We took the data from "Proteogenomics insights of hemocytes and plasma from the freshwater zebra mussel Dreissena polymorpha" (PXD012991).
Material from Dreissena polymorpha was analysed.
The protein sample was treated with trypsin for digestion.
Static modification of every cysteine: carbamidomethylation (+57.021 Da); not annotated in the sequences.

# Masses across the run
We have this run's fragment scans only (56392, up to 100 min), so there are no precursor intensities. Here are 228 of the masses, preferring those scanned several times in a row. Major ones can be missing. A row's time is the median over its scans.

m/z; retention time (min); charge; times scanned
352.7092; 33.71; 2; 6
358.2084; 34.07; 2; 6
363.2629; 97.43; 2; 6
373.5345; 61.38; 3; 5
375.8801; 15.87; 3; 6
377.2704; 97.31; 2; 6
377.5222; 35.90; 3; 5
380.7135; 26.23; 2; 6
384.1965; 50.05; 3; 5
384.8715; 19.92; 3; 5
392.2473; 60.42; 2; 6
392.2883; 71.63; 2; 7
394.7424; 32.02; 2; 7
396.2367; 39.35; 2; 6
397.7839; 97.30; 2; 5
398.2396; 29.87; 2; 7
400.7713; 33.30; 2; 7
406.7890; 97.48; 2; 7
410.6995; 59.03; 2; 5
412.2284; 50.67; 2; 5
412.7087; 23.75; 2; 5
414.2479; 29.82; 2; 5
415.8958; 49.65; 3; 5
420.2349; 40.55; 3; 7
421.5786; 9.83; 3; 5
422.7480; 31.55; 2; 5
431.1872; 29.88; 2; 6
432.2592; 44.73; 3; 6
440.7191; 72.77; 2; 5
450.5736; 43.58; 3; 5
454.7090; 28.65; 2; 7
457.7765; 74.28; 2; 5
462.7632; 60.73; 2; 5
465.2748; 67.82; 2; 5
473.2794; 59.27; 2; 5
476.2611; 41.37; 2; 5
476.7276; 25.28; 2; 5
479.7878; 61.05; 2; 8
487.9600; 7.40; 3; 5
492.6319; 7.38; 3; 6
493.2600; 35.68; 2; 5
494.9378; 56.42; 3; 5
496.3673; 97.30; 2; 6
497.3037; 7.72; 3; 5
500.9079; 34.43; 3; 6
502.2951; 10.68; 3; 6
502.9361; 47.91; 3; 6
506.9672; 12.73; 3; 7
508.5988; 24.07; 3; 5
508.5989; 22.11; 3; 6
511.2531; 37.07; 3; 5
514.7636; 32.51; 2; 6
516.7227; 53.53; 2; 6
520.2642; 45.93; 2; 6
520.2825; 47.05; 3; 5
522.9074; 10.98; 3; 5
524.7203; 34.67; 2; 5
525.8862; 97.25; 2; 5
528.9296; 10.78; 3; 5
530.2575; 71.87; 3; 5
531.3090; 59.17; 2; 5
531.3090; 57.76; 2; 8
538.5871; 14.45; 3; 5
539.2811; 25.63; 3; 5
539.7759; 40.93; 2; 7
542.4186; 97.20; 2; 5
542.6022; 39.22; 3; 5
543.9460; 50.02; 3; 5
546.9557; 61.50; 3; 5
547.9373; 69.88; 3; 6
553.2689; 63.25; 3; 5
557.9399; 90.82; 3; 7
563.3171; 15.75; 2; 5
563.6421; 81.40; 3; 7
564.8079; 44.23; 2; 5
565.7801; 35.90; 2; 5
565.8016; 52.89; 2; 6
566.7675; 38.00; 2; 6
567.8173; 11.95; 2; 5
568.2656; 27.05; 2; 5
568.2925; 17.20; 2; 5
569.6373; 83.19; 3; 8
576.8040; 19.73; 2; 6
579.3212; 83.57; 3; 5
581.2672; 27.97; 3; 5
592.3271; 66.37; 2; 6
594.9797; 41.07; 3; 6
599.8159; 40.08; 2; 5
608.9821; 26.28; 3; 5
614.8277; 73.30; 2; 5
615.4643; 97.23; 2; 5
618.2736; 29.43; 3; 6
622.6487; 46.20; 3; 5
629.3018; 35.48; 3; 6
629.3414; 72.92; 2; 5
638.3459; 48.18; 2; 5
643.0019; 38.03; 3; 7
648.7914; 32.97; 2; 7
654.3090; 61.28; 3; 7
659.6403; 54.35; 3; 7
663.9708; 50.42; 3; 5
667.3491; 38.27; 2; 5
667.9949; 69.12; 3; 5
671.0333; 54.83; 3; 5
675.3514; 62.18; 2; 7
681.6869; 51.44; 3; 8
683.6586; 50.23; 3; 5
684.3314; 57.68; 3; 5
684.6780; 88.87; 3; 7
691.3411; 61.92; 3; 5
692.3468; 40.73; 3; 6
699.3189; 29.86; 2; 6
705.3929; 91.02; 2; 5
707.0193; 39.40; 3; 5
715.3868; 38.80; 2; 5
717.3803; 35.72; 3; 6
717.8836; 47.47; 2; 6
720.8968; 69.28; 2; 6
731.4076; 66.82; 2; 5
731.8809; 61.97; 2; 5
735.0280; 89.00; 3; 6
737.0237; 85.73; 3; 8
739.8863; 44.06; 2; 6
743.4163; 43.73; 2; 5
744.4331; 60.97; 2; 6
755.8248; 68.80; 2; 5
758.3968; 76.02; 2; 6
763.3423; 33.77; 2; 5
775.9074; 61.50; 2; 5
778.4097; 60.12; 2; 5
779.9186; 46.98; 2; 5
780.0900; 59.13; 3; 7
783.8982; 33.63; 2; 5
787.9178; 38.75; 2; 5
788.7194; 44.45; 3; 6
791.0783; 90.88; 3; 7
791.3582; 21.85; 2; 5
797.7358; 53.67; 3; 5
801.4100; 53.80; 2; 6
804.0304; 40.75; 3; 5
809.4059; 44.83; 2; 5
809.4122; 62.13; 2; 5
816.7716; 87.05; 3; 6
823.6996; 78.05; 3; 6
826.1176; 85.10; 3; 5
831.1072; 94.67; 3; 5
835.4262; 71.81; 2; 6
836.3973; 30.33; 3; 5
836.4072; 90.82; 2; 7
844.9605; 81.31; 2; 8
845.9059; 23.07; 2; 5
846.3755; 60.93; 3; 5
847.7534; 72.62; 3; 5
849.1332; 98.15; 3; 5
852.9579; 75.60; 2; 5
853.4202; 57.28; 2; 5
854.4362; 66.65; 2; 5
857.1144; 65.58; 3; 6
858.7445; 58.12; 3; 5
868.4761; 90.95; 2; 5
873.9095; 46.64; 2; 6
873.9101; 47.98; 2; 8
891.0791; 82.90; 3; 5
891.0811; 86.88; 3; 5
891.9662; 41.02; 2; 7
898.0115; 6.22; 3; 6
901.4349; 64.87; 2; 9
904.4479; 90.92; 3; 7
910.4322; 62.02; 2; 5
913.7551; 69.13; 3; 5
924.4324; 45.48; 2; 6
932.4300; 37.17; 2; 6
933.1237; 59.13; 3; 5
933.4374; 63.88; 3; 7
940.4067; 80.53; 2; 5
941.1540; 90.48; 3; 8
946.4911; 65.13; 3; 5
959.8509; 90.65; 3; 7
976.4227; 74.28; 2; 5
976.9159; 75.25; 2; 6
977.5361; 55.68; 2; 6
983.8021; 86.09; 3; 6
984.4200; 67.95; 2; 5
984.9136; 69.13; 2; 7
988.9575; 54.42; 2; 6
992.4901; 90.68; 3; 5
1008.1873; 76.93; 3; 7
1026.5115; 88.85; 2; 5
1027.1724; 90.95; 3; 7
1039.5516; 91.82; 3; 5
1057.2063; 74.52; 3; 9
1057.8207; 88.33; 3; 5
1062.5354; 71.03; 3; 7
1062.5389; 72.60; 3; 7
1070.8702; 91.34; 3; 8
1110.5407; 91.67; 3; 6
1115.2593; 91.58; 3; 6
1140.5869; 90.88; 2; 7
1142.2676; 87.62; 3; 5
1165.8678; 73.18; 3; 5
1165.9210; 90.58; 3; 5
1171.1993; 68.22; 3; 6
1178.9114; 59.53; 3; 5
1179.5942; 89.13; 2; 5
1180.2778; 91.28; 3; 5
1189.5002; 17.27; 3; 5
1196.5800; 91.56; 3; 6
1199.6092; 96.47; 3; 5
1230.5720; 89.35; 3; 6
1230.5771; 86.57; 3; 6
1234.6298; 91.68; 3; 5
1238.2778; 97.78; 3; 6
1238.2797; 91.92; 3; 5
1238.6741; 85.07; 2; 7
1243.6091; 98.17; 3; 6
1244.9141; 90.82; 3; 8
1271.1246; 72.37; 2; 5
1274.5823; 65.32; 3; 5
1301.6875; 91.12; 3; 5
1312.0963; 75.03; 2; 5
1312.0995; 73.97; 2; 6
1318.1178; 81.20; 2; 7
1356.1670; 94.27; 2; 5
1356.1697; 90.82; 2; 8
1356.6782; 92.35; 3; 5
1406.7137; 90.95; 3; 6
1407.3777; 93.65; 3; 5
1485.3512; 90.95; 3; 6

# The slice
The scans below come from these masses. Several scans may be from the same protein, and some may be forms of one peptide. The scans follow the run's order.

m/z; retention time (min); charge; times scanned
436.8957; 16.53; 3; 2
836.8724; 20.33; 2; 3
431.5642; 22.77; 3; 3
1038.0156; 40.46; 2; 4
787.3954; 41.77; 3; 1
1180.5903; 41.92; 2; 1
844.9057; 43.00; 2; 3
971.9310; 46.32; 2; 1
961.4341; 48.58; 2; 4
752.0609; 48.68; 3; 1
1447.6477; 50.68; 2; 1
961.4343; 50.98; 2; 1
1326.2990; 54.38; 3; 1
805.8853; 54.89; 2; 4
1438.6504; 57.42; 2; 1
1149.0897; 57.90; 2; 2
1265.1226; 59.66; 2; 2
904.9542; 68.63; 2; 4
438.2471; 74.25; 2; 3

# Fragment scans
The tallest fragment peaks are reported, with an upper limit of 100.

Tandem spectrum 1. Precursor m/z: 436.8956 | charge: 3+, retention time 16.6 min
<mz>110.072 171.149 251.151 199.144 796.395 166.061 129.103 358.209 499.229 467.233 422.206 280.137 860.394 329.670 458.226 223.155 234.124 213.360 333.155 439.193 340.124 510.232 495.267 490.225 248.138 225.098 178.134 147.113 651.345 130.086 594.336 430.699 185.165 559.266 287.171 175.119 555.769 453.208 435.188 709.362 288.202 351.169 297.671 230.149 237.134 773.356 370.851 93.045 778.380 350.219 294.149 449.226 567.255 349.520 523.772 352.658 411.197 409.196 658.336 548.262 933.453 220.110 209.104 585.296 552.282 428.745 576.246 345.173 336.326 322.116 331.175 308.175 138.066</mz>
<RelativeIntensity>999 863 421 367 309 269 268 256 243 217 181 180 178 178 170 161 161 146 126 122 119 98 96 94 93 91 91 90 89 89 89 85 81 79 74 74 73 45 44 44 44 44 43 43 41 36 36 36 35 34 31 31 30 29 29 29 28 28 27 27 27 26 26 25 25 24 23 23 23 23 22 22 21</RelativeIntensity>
Identified fragments: y1 at 147.11 | y2 at 294.15 | y3 at 351.17 | y4 at 422.21 | y5 at 559.27 | y5²⁺ at 280.14 | y6 at 658.34 | y6²⁺ at 329.67 | y7 at 773.36 | y8 at 860.39 | y8²⁺ at 430.70 | y9²⁺ at 499.23 | y9³⁺ at 333.16 | y10²⁺ at 555.77 | y10³⁺ at 370.85 | b2 at 199.14 | b6 at 651.35 | y1-H2O at 129.10 | y1-NH3 at 130.09 | y2-CH4SO at 230.15 | y3-CH4SO at 287.17 | y4-CH4SO at 358.21 | y5-CH4SO at 495.27 | y5-CH4SO²⁺ at 248.14 | y6-CH4SO at 594.34 | y6-CH4SO²⁺ at 297.67 | y7-CH4SO at 709.36 | y8-CH4SO at 796.40 | y9-CH4SO at 933.45 | y9-CH4SO²⁺ at 467.23 | y9-H2O²⁺ at 490.23 | y10-CH4SO²⁺ at 523.77 | a2 at 171.15 | int(HA) at 209.10 | int(LH-CO) at 223.16 | int(HS) at 225.10 | int(VH) at 237.13 | int(LH) at 251.15 | int(HSD-H2O) at 322.12 | int(HSD) at 340.12 | int(VLH) at 350.22 | int(HSDV) at 439.19 | int(LHSD) at 453.21 | immonium H at 110.07
Top hit: VVLHSDVHAGM[+15.9949]K (almost certain, 99%)

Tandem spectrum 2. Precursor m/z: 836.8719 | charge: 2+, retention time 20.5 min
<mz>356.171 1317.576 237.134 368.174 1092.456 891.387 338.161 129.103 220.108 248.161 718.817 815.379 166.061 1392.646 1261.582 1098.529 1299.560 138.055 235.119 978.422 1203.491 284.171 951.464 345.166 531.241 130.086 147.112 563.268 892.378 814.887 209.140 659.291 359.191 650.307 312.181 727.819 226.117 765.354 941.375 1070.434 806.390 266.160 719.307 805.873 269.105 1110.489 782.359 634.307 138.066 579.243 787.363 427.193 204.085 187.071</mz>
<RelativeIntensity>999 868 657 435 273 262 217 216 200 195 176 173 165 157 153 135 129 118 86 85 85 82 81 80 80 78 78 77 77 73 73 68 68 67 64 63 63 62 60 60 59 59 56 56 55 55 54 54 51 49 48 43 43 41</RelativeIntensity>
Identified fragments: y1 at 147.11 | y2 at 248.16 | y5 at 563.27 | y6 at 634.31 | y8 at 891.39 | y9 at 978.42 | y11 at 1092.46 | y13 at 1317.58 | y13²⁺ at 659.29 | y14²⁺ at 727.82 | b3 at 356.17 | b8 at 782.36 | b11 at 1110.49 | y1-H2O at 129.10 | y1-NH3 at 130.09 | y3-H2O at 359.19 | y12-NH3 at 1203.49 | y13-H2O at 1299.56 | y14-H2O²⁺ at 718.82 | y14-NH3²⁺ at 719.31 | b3-H2O at 338.16 | int(GE) at 187.07 | int(PQ) at 226.12 | int(HP) at 235.12 | int(PQGGS) at 427.19
Top hit: FAHPQGGSPCAGEETK (almost certain, 99%)

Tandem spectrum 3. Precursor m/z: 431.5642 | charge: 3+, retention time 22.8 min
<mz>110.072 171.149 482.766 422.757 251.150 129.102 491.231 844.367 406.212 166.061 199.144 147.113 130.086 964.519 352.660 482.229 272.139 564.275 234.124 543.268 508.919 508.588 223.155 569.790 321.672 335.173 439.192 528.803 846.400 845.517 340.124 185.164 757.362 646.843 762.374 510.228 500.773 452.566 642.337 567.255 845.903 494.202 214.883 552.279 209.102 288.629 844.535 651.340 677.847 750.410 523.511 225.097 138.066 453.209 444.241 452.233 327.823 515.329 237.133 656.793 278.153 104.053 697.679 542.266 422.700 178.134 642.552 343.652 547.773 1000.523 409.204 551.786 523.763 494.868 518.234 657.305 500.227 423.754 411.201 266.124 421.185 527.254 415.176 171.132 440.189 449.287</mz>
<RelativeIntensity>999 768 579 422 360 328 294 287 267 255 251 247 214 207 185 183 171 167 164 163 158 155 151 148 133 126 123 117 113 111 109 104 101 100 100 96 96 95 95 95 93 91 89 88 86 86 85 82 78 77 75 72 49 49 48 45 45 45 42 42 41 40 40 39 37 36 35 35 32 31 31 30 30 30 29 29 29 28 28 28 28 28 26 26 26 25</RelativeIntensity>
Against scan 1, the neutral mass is about 15.99 Da lighter. Recurring here: that scan's b2, b6 and y1. Shifted by that mass, divided by the ion's charge: that scan's y2 to 278.15, y3 to 335.17, y4 to 406.21, y5 to 543.27, y5²⁺ to 272.14.
Identified fragments: y1 at 147.11 | y2 at 278.15 | y3 at 335.17 | y4 at 406.21 | y5 at 543.27 | y5²⁺ at 272.14 | y6 at 642.34 | y6²⁺ at 321.67 | y7 at 757.36 | y8²⁺ at 422.70 | y9²⁺ at 491.23 | y9³⁺ at 327.82 | y10²⁺ at 547.77 | b2 at 199.14 | b4 at 449.29 | b6 at 651.34 | b7 at 750.41 | b8²⁺ at 444.24 | y1-H2O at 129.10 | y1-NH3 at 130.09 | y9-H2O²⁺ at 482.23 | a2 at 171.15 | precursor²⁺ at 646.84 | int(HAG) at 266.12 | int(HSD) at 340.12 | int(HSDV) at 439.19 | int(LHSD) at 453.21 | immonium M at 104.05 | immonium H at 110.07
Top hit: VVLHSDVHAGMK (almost certain, 99%)

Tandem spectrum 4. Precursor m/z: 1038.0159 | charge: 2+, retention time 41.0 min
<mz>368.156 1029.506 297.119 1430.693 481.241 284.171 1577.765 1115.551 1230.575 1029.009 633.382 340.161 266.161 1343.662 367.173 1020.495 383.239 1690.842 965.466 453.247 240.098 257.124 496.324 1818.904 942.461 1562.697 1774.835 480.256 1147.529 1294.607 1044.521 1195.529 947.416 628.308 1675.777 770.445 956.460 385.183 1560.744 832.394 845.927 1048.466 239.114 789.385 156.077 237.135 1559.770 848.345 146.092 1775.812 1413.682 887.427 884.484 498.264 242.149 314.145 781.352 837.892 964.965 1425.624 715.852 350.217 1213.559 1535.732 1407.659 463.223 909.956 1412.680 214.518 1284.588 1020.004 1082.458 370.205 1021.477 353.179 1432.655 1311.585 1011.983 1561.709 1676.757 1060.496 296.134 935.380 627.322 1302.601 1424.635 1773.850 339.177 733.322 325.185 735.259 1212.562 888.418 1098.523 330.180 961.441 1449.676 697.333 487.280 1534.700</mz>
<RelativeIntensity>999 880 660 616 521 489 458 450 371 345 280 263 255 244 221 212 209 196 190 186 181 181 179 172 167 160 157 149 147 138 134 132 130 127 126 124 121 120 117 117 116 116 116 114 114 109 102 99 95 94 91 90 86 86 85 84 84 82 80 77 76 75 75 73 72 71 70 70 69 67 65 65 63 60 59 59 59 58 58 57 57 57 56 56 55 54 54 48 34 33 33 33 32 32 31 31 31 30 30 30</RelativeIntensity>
Identified fragments: y2 at 284.17 | y3 at 383.24 | y4 at 496.32 | y5 at 633.38 | y6 at 770.45 | y7 at 884.48 | y8 at 1044.52 | y9 at 1115.55 | y10 at 1230.58 | y11 at 1343.66 | y12 at 1430.69 | y12²⁺ at 715.85 | y13 at 1577.77 | y13²⁺ at 789.39 | y14 at 1690.84 | y14²⁺ at 845.93 | y16 at 1818.90 | y16²⁺ at 909.96 | b2 at 257.12 | b3 at 314.15 | b4 at 385.18 | b5 at 498.26 | b17²⁺ at 964.97 | y2-H2O at 266.16 | y9-NH3 at 1098.52 | y10-H2O at 1212.56 | y10-NH3 at 1213.56 | y12-H2O at 1412.68 | y13-NH3 at 1560.74 | y17-NH3²⁺ at 965.47 | b2-H2O at 239.11 | b2-NH3 at 240.10 | b3-H2O at 296.13 | b3-NH3 at 297.12 | b4-H2O at 367.17 | b4-NH3 at 368.16 | b5-H2O at 480.26 | b5-NH3 at 481.24 | b6-H2O at 627.32 | b6-NH3 at 628.31 | b9-H2O at 942.46 | b13-H2O at 1424.64 | b13-NH3 at 1425.62 | b14-H2O²⁺ at 781.35 | b15-NH3 at 1675.78 | b15-H2O²⁺ at 837.89 | b16-H2O at 1773.85 | b16-NH3 at 1774.84 | b16-H2O²⁺ at 887.43 | precursor-H2O²⁺ at 1029.01 | precursor-NH3²⁺ at 1029.51 | int(VH) at 237.14 | int(GAL) at 242.15 | int(HLV) at 350.22 | int(QGAL) at 370.21 | int(HHLV) at 487.28 | y12-H2O M+1 at 1413.68
Top hit: QQGALFSLDACNHHLVHK (almost certain, 99%)

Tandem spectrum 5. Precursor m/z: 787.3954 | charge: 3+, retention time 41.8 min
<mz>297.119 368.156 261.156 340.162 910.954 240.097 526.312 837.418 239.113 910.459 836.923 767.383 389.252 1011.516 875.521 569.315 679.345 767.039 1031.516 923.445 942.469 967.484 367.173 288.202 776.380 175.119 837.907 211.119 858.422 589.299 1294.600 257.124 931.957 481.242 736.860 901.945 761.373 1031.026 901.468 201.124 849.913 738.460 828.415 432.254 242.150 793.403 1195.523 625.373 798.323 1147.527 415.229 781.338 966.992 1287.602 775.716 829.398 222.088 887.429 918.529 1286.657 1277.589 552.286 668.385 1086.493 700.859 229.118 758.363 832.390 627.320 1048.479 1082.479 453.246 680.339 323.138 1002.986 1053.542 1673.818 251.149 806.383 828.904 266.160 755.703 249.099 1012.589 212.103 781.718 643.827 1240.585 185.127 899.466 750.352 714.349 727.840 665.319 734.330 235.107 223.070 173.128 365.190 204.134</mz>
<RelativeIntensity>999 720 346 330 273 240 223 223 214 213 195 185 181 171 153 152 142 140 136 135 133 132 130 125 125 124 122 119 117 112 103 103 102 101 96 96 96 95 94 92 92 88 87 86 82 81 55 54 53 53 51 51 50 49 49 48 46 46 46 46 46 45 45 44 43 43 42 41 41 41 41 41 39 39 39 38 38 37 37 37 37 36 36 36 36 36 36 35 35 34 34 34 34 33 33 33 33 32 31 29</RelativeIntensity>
Identified fragments: none made
Top hit: unassigned

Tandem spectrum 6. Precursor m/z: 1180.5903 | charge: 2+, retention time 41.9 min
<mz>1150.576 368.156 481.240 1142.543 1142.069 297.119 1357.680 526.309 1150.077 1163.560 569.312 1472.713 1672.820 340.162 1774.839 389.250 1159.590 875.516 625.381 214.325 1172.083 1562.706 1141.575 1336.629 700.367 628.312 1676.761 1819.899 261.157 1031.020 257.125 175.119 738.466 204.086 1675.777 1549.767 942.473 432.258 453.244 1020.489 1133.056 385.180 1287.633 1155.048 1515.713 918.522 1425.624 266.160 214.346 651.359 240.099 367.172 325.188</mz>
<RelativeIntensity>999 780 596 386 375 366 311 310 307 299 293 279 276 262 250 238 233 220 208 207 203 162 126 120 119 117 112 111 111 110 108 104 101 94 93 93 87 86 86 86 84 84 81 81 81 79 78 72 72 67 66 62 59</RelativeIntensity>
Identified fragments: none made
Top hit: unknown

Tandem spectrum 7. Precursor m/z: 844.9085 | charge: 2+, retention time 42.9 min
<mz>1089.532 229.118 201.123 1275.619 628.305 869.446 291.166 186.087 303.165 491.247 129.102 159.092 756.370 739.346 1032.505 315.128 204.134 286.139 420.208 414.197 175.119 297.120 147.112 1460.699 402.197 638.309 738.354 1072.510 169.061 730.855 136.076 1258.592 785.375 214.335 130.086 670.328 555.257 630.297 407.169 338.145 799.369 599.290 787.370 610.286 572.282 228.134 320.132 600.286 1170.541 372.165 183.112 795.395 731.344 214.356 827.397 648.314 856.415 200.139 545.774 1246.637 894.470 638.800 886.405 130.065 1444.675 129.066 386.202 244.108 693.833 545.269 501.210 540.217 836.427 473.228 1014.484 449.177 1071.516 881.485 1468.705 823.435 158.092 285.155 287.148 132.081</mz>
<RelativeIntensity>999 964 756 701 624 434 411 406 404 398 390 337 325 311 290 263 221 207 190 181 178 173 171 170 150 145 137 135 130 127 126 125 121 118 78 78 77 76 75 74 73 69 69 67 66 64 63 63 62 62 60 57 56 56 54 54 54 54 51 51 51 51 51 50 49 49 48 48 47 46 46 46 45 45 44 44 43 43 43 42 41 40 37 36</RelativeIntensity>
Identified fragments: y1 at 147.11 | y2 at 204.13 | y3 at 291.17 | y4 at 420.21 | y5 at 491.25 | y6 at 628.31 | y7 at 756.37 | y8 at 869.45 | y9 at 1032.51 | y10 at 1089.53 | y10²⁺ at 545.27 | y11 at 1275.62 | y11²⁺ at 638.31 | y13 at 1460.70 | y13²⁺ at 730.86 | b2 at 229.12 | b3 at 286.14 | b4 at 414.20 | b5 at 600.29 | y1-H2O at 129.10 | y1-NH3 at 130.09 | y4-H2O at 402.20 | y6-H2O at 610.29 | y7-H2O at 738.35 | y7-NH3 at 739.35 | y10-H2O at 1071.52 | y10-NH3 at 1072.51 | y11-NH3 at 1258.59 | y12-NH3²⁺ at 693.83 | a2 at 201.12 | a4 at 386.20 | a5 at 572.28 | int(GQ-CO) at 158.09 | int(GQ) at 186.09 | int(WG) at 244.11 | int(EGQ-H2O) at 297.12 | int(EGQ) at 315.13 | int(HAE-H2O) at 320.13 | int(HAE) at 338.15 | int(GQW) at 372.17 | int(WGY) at 407.17 | int(EGQW) at 501.21 | immonium Y at 136.08 | immonium W at 159.09 | y10²⁺ M+1 at 545.77
Top hit: VEGQWGYIQHAESGK (almost certain, 99%)

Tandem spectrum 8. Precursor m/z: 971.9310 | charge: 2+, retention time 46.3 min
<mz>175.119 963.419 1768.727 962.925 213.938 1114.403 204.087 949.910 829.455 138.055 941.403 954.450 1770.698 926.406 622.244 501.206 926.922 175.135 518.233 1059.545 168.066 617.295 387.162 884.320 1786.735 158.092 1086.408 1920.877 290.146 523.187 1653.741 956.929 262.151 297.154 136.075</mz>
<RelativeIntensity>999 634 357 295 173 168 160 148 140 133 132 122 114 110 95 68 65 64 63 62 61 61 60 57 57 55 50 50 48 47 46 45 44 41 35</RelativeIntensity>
Identified fragments: y1 at 175.12 | y2 at 290.15 | y4 at 518.23 | y5 at 617.30 | y7 at 829.46 | y9 at 1059.55 | b9 at 884.32 | b11 at 1114.40 | b17 at 1768.73 | y1-NH3 at 158.09 | y3-NH3 at 387.16 | y4-NH3 at 501.21 | b4-H2O at 297.15 | a11 at 1086.41 | precursor-H2O²⁺ at 962.93 | precursor-NH3²⁺ at 963.42
Top hit: GGSLCSGNETELVVNNDR and a sodium ion in place of a proton (+21.982 Da), position not fixed by the fragments (about even, 40%)

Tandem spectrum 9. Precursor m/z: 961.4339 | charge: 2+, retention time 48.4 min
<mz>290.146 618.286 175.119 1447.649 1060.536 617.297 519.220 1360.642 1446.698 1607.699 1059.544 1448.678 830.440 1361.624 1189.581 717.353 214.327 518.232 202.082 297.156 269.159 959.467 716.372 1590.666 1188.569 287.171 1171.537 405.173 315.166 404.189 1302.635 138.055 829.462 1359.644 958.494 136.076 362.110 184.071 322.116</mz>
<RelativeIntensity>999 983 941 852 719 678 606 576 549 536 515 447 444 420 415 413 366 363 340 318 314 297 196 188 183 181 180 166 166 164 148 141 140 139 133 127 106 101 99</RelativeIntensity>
Identified fragments: y1 at 175.12 | y2 at 290.15 | y3 at 405.17 | y4 at 519.22 | y5 at 618.29 | y6 at 717.35 | y7 at 830.44 | y8 at 959.47 | y9 at 1060.54 | y10 at 1189.58 | y12 at 1360.64 | y13 at 1447.65 | y14 at 1607.70 | b3 at 202.08 | b4 at 315.17 | y14-NH3 at 1590.67 | b3-H2O at 184.07 | b4-H2O at 297.16 | a4 at 287.17
Top hit: GGSLCSGNETELVVNN[+0.9840]DR (highly likely, 85%); alternatively GGSLCSGNETELVVN[+0.9840]NDR (less likely, 10%)

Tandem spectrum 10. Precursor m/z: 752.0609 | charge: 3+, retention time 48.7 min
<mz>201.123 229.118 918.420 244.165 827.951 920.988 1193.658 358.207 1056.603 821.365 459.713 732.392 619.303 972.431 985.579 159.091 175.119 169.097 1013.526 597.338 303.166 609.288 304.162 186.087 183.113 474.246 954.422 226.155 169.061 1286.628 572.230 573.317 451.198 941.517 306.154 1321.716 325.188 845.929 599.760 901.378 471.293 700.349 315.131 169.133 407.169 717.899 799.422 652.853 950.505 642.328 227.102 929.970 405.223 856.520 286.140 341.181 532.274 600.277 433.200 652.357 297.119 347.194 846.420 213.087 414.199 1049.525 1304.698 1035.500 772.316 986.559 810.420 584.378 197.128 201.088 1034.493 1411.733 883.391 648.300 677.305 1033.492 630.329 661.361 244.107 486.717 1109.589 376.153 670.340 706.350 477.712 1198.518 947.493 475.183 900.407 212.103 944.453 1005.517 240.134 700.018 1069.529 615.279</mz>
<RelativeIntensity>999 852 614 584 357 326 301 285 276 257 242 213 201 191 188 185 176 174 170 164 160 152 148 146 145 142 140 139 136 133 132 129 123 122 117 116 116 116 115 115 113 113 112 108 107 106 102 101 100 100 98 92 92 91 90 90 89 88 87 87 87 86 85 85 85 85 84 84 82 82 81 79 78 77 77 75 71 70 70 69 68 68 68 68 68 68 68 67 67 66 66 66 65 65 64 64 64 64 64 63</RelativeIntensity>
Compared with scan 7, this peptide measures about 565.36 Da heavier. The peaks in common include scan 7's b2, b3, b4 and b5. Shifted by that mass: that scan's y3 to 856.52 (y8 here), y4 to 985.58 (y9 here), y5 to 1056.60 (y10 here), y6 to 1193.66 (y11 here), y7 to 1321.72 (y12 here).
Identified fragments: y2 at 244.17 | y3 at 358.21 | y4 at 471.29 | y5 at 584.38 | y8 at 856.52 | y9 at 985.58 | y10 at 1056.60 | y11 at 1193.66 | y11²⁺ at 597.34 | y12 at 1321.72 | y12²⁺ at 661.36 | y13²⁺ at 717.90 | y15²⁺ at 827.95 | y16²⁺ at 920.99 | y18²⁺ at 1013.53 | b2 at 229.12 | b3 at 286.14 | b4 at 414.20 | b5 at 600.28 | y2-H2O at 226.16 | y3-NH3 at 341.18 | y12-NH3 at 1304.70 | y12-H2O²⁺ at 652.36 | y12-NH3²⁺ at 652.85 | y19-NH3²⁺ at 1069.53 | a2 at 201.12 | int(GQ) at 186.09 | int(AE) at 201.09 | int(NP) at 212.10 | int(WG) at 244.11 | int(EGQ-H2O) at 297.12 | int(EGQ) at 315.13 | int(INP) at 325.19 | int(WGY) at 407.17 | immonium W at 159.09
Top hit: VEGQWGYIQHAESGKIINPK (almost certain, 99%)
Probably mixed in: EVVEM[+15.9949]LDKEENGELSVEER [z=3] - y1 at 175.12 | y2 at 304.16 | y3 at 433.20 | y4 at 532.27 | y5 at 619.30 | y6 at 732.39

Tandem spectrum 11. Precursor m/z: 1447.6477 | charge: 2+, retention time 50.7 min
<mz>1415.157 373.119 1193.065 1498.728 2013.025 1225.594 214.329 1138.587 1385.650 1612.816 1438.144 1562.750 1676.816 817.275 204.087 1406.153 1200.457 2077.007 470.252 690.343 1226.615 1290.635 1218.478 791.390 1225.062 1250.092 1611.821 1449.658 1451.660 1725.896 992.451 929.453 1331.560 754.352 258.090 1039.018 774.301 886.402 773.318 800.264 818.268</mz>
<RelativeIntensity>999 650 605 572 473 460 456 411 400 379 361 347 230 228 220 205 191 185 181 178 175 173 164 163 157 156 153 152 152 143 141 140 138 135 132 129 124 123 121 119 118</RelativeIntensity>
Identified fragments: y3 at 470.25 | y5 at 754.35 | y7 at 992.45 | y11 at 1449.66 | y12 at 1562.75 | b8 at 818.27 | b12 at 1218.48 | b13 at 1331.56 | b8-H2O at 800.26 | b12-H2O at 1200.46 | precursor-CH4SO²⁺ at 1415.16 | precursor-H2O²⁺ at 1438.14
Top hit: GGSEN[+0.9840]PCDGTEIILCSPIHTHM[+15.9949]HWK picked at isotope +1 (more likely than not, 80%); alternatively GGSENPCDGTEIILCSPIHTHM[+15.9949]HWK picked at isotope +2 (less likely, 5%)

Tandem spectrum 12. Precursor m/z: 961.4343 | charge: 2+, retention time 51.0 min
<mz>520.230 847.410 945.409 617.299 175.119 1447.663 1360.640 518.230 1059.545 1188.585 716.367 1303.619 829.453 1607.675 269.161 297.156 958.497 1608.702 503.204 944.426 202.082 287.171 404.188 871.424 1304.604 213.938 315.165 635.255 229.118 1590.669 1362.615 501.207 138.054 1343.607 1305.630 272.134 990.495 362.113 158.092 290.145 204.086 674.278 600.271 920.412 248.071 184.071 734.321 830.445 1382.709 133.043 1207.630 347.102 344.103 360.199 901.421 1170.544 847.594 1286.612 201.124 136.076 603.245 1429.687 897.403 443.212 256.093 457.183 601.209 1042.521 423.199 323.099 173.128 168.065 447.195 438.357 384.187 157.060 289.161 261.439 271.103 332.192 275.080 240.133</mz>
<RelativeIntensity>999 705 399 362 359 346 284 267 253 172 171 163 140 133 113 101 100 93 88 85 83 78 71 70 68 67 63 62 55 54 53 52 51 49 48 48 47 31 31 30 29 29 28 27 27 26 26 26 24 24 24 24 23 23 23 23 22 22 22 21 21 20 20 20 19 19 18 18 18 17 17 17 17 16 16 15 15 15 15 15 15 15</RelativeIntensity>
Same precursor as scan 9, but 3 min later. A modification may sit on another residue here, which would move the fragments between the two sites. Recurring here: that scan's b3, b4, y1, y2, y12 and y13.
Identified fragments: y1 at 175.12 | y2 at 290.15 | y3 at 404.19 | y4 at 518.23 | y5 at 617.30 | y6 at 716.37 | y7 at 829.45 | y8 at 958.50 | y9 at 1059.55 | y10 at 1188.59 | y11 at 1303.62 | y12 at 1360.64 | y13 at 1447.66 | b3 at 202.08 | b4 at 315.17 | y1-NH3 at 158.09 | y2-H2O at 272.13 | y4-NH3 at 501.21 | y5-NH3 at 600.27 | y9-NH3 at 1042.52 | y12-NH3 at 1343.61 | y14-NH3 at 1590.67 | b3-H2O at 184.07 | b4-H2O at 297.16 | b5-H2O at 457.18 | a4 at 287.17 | int(SL-CO) at 173.13 | int(SL) at 201.12 | int(CS) at 248.07 | immonium C(cam) at 133.04
Top hit: GGSLCSGN[+0.9840]ETELVVNNDR (almost certain, 99%)

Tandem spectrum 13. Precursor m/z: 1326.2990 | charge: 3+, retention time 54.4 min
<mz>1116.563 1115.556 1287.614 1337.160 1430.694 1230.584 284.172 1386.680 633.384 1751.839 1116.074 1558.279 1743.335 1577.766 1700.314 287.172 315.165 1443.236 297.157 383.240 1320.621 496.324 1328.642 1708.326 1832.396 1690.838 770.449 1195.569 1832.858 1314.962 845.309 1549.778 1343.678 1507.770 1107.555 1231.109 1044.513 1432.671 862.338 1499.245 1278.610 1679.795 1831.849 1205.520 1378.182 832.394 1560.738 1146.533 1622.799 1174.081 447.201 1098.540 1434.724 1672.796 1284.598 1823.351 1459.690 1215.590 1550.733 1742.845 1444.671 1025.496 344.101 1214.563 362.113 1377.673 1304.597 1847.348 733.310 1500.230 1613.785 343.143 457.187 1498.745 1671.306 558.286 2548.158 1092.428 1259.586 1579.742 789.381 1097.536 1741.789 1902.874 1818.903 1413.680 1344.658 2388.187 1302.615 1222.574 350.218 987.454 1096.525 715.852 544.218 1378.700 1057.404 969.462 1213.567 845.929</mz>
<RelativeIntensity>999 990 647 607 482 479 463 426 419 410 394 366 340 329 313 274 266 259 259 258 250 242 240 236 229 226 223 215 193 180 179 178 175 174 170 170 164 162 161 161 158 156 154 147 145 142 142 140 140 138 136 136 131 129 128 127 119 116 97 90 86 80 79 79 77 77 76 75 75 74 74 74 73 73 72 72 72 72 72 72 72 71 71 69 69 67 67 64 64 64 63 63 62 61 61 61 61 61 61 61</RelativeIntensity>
Relative to scan 4, the neutral mass is about 1901.86 Da heavier. Recurring here: that scan's y11, y12, y12²⁺, y13, y13²⁺, y14, y14²⁺ and y16.
Identified fragments: y2 at 284.17 | y3 at 383.24 | y4 at 496.32 | y5 at 633.38 | y6 at 770.45 | y8 at 1044.51 | y9 at 1115.56 | y9²⁺ at 558.29 | y10 at 1230.58 | y11 at 1343.68 | y12 at 1430.69 | y12²⁺ at 715.85 | y13 at 1577.77 | y13²⁺ at 789.38 | y14 at 1690.84 | y14²⁺ at 845.93 | y16 at 1818.90 | y19²⁺ at 1116.07 | y22²⁺ at 1287.61 | y23²⁺ at 1337.16 | y24²⁺ at 1386.68 | y25²⁺ at 1443.24 | y26²⁺ at 1507.77 | y27²⁺ at 1558.28 | y28²⁺ at 1622.80 | y29²⁺ at 1679.80 | y30²⁺ at 1708.33 | y31²⁺ at 1751.84 | y32²⁺ at 1831.85 | b4 at 315.17 | b9 at 862.34 | b11 at 1092.43 | b12 at 1205.52 | b13 at 1304.60 | b18 at 1902.87 | b34²⁺ at 1847.35 | y9-NH3 at 1098.54 | y10-NH3 at 1213.57 | y12-NH3 at 1413.68 | y13-NH3 at 1560.74 | y19-NH3²⁺ at 1107.56 | y22-H2O²⁺ at 1278.61 | y23-NH3²⁺ at 1328.64 | y24-H2O²⁺ at 1377.67 | y24-NH3²⁺ at 1378.18 | y25-NH3²⁺ at 1434.72 | y26-H2O²⁺ at 1498.75 | y26-NH3²⁺ at 1499.25 | y27-NH3²⁺ at 1549.78 | y28-H2O²⁺ at 1613.79 | y29-NH3²⁺ at 1671.31 | y31-H2O²⁺ at 1742.85 | y31-NH3²⁺ at 1743.34 | y32-NH3²⁺ at 1823.35 | b4-H2O at 297.16 | b5-H2O at 457.19 | b6-H2O at 544.22 | b9-NH3 at 845.31 | a4 at 287.17 | precursor-NH3³⁺ at 1320.62 | int(HLV) at 350.22 | y9 M+1 at 1116.56 | y10-NH3 M+1 at 1214.56
Top hit: GGSLCSGNETELVVNNDRQQGALFSLDACNHHLVHK (almost certain, 99%)

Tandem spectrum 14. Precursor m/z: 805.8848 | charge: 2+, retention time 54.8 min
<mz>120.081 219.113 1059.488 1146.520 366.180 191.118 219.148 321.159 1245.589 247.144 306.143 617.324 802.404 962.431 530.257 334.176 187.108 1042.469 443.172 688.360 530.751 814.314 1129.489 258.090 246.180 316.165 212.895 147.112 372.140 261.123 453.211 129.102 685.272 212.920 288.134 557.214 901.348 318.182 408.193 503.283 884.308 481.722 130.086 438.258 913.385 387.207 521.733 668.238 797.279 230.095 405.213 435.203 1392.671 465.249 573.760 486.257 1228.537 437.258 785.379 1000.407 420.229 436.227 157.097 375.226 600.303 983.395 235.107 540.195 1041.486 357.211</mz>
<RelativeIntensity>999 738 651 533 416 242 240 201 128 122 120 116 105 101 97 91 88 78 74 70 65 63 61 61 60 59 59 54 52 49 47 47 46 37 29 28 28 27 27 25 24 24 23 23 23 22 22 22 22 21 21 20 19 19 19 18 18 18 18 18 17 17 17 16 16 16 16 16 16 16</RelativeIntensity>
Identified fragments: y1 at 147.11 | y2 at 246.18 | y3 at 375.23 | y4 at 503.28 | y5 at 617.32 | y6 at 688.36 | y7 at 802.40 | y8 at 962.43 | y8²⁺ at 481.72 | y9 at 1059.49 | y10 at 1146.52 | y10²⁺ at 573.76 | y11 at 1245.59 | y12 at 1392.67 | b2 at 219.11 | b3 at 366.18 | b4 at 465.25 | y1-H2O at 129.10 | y1-NH3 at 130.09 | y3-H2O at 357.21 | y4-NH3 at 486.26 | y5-NH3 at 600.30 | y7-NH3 at 785.38 | y9-H2O at 1041.49 | y9-NH3 at 1042.47 | y9-NH3²⁺ at 521.73 | y10-NH3 at 1129.49 | a2 at 191.12 | a4 at 437.26 | int(VS) at 187.11 | int(FV-CO) at 219.15 | int(PC-CO) at 230.10 | int(FV) at 247.14 | int(PC) at 258.09 | int(FVS-H2O) at 316.17 | int(AFV) at 318.18 | int(FVS) at 334.18 | int(AFVS) at 405.21 | int(PCNA) at 443.17 | int(PCNAN) at 557.21 | int(PCNANQ) at 685.27 | immonium F at 120.08
Top hit: FAFVSPCNANQEVK (almost certain, 99%)

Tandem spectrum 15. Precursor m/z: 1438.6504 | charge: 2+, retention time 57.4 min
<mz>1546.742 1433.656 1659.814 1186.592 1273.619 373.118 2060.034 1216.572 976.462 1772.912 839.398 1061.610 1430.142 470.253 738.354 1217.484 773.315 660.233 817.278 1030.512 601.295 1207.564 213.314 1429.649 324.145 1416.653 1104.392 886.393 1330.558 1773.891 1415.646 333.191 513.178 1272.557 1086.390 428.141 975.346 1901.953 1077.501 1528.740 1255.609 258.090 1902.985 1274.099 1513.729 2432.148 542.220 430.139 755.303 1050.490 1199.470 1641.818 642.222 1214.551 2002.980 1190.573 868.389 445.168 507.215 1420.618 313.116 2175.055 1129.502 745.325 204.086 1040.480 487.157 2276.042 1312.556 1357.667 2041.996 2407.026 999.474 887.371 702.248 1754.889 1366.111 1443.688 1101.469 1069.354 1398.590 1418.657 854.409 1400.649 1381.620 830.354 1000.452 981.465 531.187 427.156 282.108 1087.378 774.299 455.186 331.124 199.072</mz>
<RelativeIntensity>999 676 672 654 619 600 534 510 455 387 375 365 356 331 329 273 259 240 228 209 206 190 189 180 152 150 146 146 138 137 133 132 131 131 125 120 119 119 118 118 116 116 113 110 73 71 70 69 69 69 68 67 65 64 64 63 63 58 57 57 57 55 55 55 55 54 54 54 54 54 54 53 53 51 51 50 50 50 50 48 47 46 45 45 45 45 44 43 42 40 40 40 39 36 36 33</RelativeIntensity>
Identified fragments: y2 at 333.19 | y3 at 470.25 | y4 at 601.30 | y5 at 738.35 | y6 at 839.40 | y7 at 976.46 | y9 at 1186.59 | y10 at 1273.62 | y11 at 1433.66 | y12 at 1546.74 | y13 at 1659.81 | y14 at 1772.91 | y15 at 1901.95 | y16 at 2002.98 | y17 at 2060.03 | y17²⁺ at 1030.51 | y18 at 2175.06 | y20 at 2432.15 | y20²⁺ at 1216.57 | y23²⁺ at 1381.62 | b4 at 331.12 | b5 at 445.17 | b6 at 542.22 | b7 at 702.25 | b8 at 817.28 | b10 at 975.35 | b11 at 1104.39 | b12 at 1217.48 | b13 at 1330.56 | b21 at 2276.04 | b22 at 2407.03 | b23²⁺ at 1272.56 | y10-H2O at 1255.61 | y11-H2O at 1415.65 | y11-NH3 at 1416.65 | y12-H2O at 1528.74 | y13-H2O at 1641.82 | y14-H2O at 1754.89 | y17-H2O at 2042.00 | y20-H2O²⁺ at 1207.56 | b4-H2O at 313.12 | b5-H2O at 427.16 | b5-NH3 at 428.14 | b11-H2O at 1086.39 | b11-NH3 at 1087.38 | b12-H2O at 1199.47 | b13-H2O at 1312.56 | b21-H2O²⁺ at 1129.50 | precursor-H2O²⁺ at 1429.65 | precursor-NH3²⁺ at 1430.14 | int(PC) at 258.09 | int(HW) at 324.15 | int(PCD) at 373.12 | int(PCDG) at 430.14 | int(MHW) at 455.19 | int(HTHM) at 507.22 | int(PCDGT) at 531.19 | int(PCDGTE) at 660.23
Top hit: GGSENPCDGTEIILCSPIHTHMHWK (almost certain, 99%)

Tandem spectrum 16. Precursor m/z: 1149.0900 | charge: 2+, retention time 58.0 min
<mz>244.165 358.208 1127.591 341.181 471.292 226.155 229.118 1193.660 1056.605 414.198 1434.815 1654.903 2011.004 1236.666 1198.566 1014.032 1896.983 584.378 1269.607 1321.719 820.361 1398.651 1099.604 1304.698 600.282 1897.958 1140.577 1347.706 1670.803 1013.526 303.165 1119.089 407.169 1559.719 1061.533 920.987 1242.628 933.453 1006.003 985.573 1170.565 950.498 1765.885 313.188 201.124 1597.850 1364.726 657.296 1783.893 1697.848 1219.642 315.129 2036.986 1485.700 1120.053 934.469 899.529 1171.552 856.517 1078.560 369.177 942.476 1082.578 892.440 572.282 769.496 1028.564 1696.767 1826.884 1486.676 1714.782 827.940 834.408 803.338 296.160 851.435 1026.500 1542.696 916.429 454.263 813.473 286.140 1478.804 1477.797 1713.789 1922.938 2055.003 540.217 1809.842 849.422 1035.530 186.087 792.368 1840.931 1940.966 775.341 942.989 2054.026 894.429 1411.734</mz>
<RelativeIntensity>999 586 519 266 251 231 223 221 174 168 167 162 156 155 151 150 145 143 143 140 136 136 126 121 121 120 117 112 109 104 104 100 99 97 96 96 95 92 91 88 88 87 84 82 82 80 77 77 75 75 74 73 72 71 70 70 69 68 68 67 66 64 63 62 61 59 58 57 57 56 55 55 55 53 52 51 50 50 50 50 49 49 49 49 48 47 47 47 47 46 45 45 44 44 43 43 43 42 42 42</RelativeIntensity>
Compared with scan 10, the neutral mass is about 43.00 Da heavier. The peaks in common include scan 10's b2, b3, b4, b5, y2, y3, y4 and y5. Shifted by that mass: that scan's y8 to 899.53, y9 to 1028.56, y10 to 1099.60, y11 to 1236.67, y12 to 1364.73.
Identified fragments: y2 at 244.17 | y3 at 358.21 | y4 at 471.29 | y5 at 584.38 | y8 at 899.53 | y9 at 1028.56 | y10 at 1099.60 | y11 at 1236.67 | y12 at 1364.73 | y13 at 1477.80 | y16²⁺ at 942.48 | b2 at 229.12 | b3 at 286.14 | b4 at 414.20 | b5 at 600.28 | b6 at 657.30 | b7 at 820.36 | b8 at 933.45 | b10 at 1198.57 | b11 at 1269.61 | b12 at 1398.65 | b14 at 1542.70 | b15 at 1713.79 | b16 at 1826.88 | b18 at 2054.03 | y2-H2O at 226.16 | y3-NH3 at 341.18 | y4-NH3 at 454.26 | y10-NH3 at 1082.58 | y11-NH3 at 1219.64 | y12-NH3 at 1347.71 | b7-NH3 at 803.34 | b8-NH3 at 916.43 | b15-NH3 at 1696.77 | b16-NH3 at 1809.84 | b17-NH3 at 1922.94 | b18-NH3 at 2036.99 | a2 at 201.12 | a5 at 572.28 | a7 at 792.37 | a10 at 1170.57 | precursor-NH3²⁺ at 1140.58 | int(GQ) at 186.09 | int(EGQ) at 315.13 | int(WGY) at 407.17 | y13 M+1 at 1478.80 | b15 M+1 at 1714.78
Top hit: VEGQWGYIQHAESGK[+43.0058]IINPK (highly likely, 90%)

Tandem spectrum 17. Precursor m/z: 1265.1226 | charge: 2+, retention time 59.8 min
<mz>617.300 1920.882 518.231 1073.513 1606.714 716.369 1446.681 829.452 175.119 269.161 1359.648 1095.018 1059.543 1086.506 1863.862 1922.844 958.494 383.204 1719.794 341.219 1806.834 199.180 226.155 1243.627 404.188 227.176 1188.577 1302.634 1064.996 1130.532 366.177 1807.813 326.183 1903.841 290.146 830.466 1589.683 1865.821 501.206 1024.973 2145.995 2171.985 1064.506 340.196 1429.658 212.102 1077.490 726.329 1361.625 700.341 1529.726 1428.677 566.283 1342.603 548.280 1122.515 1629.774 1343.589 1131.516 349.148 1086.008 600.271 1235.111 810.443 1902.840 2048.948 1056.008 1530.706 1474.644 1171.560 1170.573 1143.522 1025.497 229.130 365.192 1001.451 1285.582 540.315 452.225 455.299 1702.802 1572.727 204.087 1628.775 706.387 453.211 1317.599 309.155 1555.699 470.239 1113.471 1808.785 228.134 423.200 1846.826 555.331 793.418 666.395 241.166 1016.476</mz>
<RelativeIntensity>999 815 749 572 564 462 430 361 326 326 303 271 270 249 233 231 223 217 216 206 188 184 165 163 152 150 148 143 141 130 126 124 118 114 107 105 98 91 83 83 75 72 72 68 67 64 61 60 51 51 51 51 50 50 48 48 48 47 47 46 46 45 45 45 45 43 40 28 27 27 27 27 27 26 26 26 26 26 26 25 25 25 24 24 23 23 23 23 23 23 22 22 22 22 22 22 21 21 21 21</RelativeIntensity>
Compared with scan 12, the neutral mass is about 607.38 Da heavier. Shared peaks include scan 12's y3, y4, y5, y6, y7, y8, y9 and y10.
Identified fragments: y1 at 175.12 | y2 at 290.15 | y3 at 404.19 | y4 at 518.23 | y5 at 617.30 | y6 at 716.37 | y7 at 829.45 | y8 at 958.49 | y9 at 1059.54 | y10 at 1188.58 | y11 at 1302.63 | y12 at 1359.65 | y13 at 1446.68 | y14 at 1606.71 | y15 at 1719.79 | y16 at 1806.83 | y17 at 1863.86 | y18 at 1920.88 | y20²⁺ at 1095.02 | b2 at 227.18 | b3 at 341.22 | b6 at 666.40 | b8 at 810.44 | y4-NH3 at 501.21 | y5-NH3 at 600.27 | y10-NH3 at 1171.56 | y13-H2O at 1428.68 | y13-NH3 at 1429.66 | y14-NH3 at 1589.68 | y17-NH3 at 1846.83 | y18-NH3 at 1903.84 | y20-NH3 at 2171.99 | y20-H2O²⁺ at 1086.01 | y20-NH3²⁺ at 1086.51 | y21-NH3²⁺ at 1143.52 | b7-NH3 at 706.39 | b8-NH3 at 793.42 | a2 at 199.18 | int(NP) at 212.10 | int(IN) at 228.13 | int(K[+43.0058]G) at 229.13 | int(PK[+43.0058]-CO) at 241.17 | int(PK[+43.0058]) at 269.16 | int(PK[+43.0058]G) at 326.18 | int(NPK[+43.0058]) at 383.20 | int(PK[+43.0058]GGS) at 470.24
Top hit: IINPK[+43.0058]GGSLCSGNETELVVNNDR (highly likely, 90%)

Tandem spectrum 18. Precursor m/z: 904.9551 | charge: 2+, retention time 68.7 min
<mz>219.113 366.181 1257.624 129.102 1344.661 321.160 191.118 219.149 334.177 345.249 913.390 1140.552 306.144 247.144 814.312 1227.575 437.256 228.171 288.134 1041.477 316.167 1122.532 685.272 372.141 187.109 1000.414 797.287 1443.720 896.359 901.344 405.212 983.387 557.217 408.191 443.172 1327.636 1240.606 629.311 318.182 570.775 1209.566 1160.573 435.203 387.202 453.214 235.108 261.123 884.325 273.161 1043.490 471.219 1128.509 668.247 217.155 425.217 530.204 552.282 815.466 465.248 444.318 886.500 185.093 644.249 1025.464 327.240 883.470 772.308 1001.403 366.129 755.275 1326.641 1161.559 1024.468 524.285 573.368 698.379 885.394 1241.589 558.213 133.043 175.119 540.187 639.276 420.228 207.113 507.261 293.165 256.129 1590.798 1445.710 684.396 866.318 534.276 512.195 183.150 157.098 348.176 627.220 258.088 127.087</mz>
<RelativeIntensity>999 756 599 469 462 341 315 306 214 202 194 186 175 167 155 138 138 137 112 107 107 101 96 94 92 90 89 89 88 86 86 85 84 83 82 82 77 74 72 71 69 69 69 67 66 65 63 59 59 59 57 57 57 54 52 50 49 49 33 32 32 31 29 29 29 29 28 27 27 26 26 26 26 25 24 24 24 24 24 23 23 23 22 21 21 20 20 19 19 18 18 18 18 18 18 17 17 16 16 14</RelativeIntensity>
Against scan 14, the neutral mass is about 198.14 Da heavier. The peaks in common include scan 14's b2, b3 and b4. Shifted by that mass: scan 14's y1 to 345.25 (y3 here), y2 to 444.32 (y4 here), y3 to 573.37 (y5 here), y5 to 815.47 (y7 here), y6 to 886.50 (y8 here).
Identified fragments: y2 at 217.16 | y3 at 345.25 | y4 at 444.32 | y5 at 573.37 | y7 at 815.47 | y8 at 886.50 | y10 at 1160.57 | y11 at 1257.62 | y11²⁺ at 629.31 | y12 at 1344.66 | y13 at 1443.72 | y14 at 1590.80 | b2 at 219.11 | b3 at 366.18 | b4 at 465.25 | b5 at 552.28 | y3-H2O at 327.24 | y6-NH3 at 684.40 | y11-NH3 at 1240.61 | y12-H2O at 1326.64 | y12-NH3 at 1327.64 | b3-H2O at 348.18 | b5-H2O at 534.28 | a2 at 191.12 | a4 at 437.26 | a5 at 524.29 | int(SP-CO) at 157.10 | int(SP) at 185.09 | int(VS) at 187.11 | int(FV-CO) at 219.15 | int(VK) at 228.17 | int(FV) at 247.14 | int(PC) at 258.09 | int(FVS-H2O) at 316.17 | int(AFV) at 318.18 | int(FVS) at 334.18 | int(AFVS) at 405.21 | int(PCNA) at 443.17 | int(NQEV) at 471.22 | int(PCNAN) at 557.22 | int(PCNANQ) at 685.27 | immonium C(cam) at 133.04
Top hit: FAFVSPCNANQEVKVV (almost certain, 99%)

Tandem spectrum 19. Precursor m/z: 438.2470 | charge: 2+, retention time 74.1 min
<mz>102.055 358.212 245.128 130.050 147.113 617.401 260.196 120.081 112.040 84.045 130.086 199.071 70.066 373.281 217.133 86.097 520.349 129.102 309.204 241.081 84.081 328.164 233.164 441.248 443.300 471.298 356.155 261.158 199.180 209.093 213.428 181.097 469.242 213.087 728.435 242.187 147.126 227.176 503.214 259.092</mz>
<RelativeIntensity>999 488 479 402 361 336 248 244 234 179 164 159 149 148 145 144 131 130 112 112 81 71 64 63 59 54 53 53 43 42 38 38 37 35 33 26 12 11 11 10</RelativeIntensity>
Identified fragments: y1 at 147.11 | y2 at 260.20 | y3 at 373.28 | y4 at 520.35 | y5 at 617.40 | y5²⁺ at 309.20 | b1 at 130.05 | b2 at 259.09 | b4 at 503.21 | y1-H2O at 129.10 | y1-NH3 at 130.09 | y2-H2O at 242.19 | y6-H2O at 728.44 | b2-H2O at 241.08 | a1 at 102.06 | int(LI-CO) at 199.18 | int(PF-CO) at 217.13 | int(LI) at 227.18 | int(FL-CO) at 233.16 | int(PF) at 245.13 | int(FL) at 261.16 | int(PFL) at 358.21 | int(PFLI) at 471.30 | immonium P at 70.07 | immonium E-H2O at 84.05 | immonium K-NH3 at 84.08 | immonium L/I at 86.10 | immonium F at 120.08
Top hit: [+42.0106]-SEPFLIK (almost certain, 99%)

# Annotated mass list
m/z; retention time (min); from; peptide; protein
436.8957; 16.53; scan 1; VVLHSDVHAGM[+15.9949]K; Uncharacterized protein (A0A9D4KVR5)
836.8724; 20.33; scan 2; FAHPQGGSPCAGEETK; Uncharacterized protein (A0A9D4KVR5)
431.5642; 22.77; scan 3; VVLHSDVHAGMK; Uncharacterized protein (A0A9D4KVR5)
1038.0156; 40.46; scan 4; QQGALFSLDACNHHLVHK; Uncharacterized protein (A0A9D4KVR5)
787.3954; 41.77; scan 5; not assigned; -
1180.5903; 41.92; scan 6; not assigned; -
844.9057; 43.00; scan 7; VEGQWGYIQHAESGK; Uncharacterized protein (A0A9D4KVR5)
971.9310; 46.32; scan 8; GGSLCSGNETELVVNNDR with a sodium ion in place of a proton (+21.982 Da); the site is not settled (only a guess); Uncharacterized protein (A0A9D4KVR5), if the peptide is right
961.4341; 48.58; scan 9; GGSLCSGNETELVVNN[+0.9840]DR (site uncertain); Uncharacterized protein (A0A9D4KVR5)
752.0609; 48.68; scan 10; VEGQWGYIQHAESGKIINPK; Uncharacterized protein (A0A9D4KVR5)
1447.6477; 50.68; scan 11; GGSEN[+0.9840]PCDGTEIILCSPIHTHM[+15.9949]HWK picked at isotope +1 (uncertain); Uncharacterized protein (A0A9D4KVR5)
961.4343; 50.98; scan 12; GGSLCSGN[+0.9840]ETELVVNNDR; Uncharacterized protein (A0A9D4KVR5)
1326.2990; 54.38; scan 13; GGSLCSGNETELVVNNDRQQGALFSLDACNHHLVHK; Uncharacterized protein (A0A9D4KVR5)
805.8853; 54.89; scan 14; FAFVSPCNANQEVK; Uncharacterized protein (A0A9D4KVR5)
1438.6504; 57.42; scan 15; GGSENPCDGTEIILCSPIHTHMHWK; Uncharacterized protein (A0A9D4KVR5)
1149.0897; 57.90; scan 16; VEGQWGYIQHAESGK[+43.0058]IINPK; Uncharacterized protein (A0A9D4KVR5)
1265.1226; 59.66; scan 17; IINPK[+43.0058]GGSLCSGNETELVVNNDR; Uncharacterized protein (A0A9D4KVR5)
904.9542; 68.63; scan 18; FAFVSPCNANQEVKVV; Uncharacterized protein (A0A9D4KVR5)
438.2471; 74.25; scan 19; [+42.0106]-SEPFLIK; Uncharacterized protein (A0A9D4KVR5)

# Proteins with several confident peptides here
- Scans 1, 2, 3, 4, 7, 9, 10, 11, 12, 13, 14, 15, 16, 17, 18 and 19: 12 peptides of Uncharacterized protein (DPMN_089093, A0A9D4KVR5). These scans cover residues 2-8, 20-44, 48-103 and 107-150 of its 150 residues. Scan 8 may belong here too.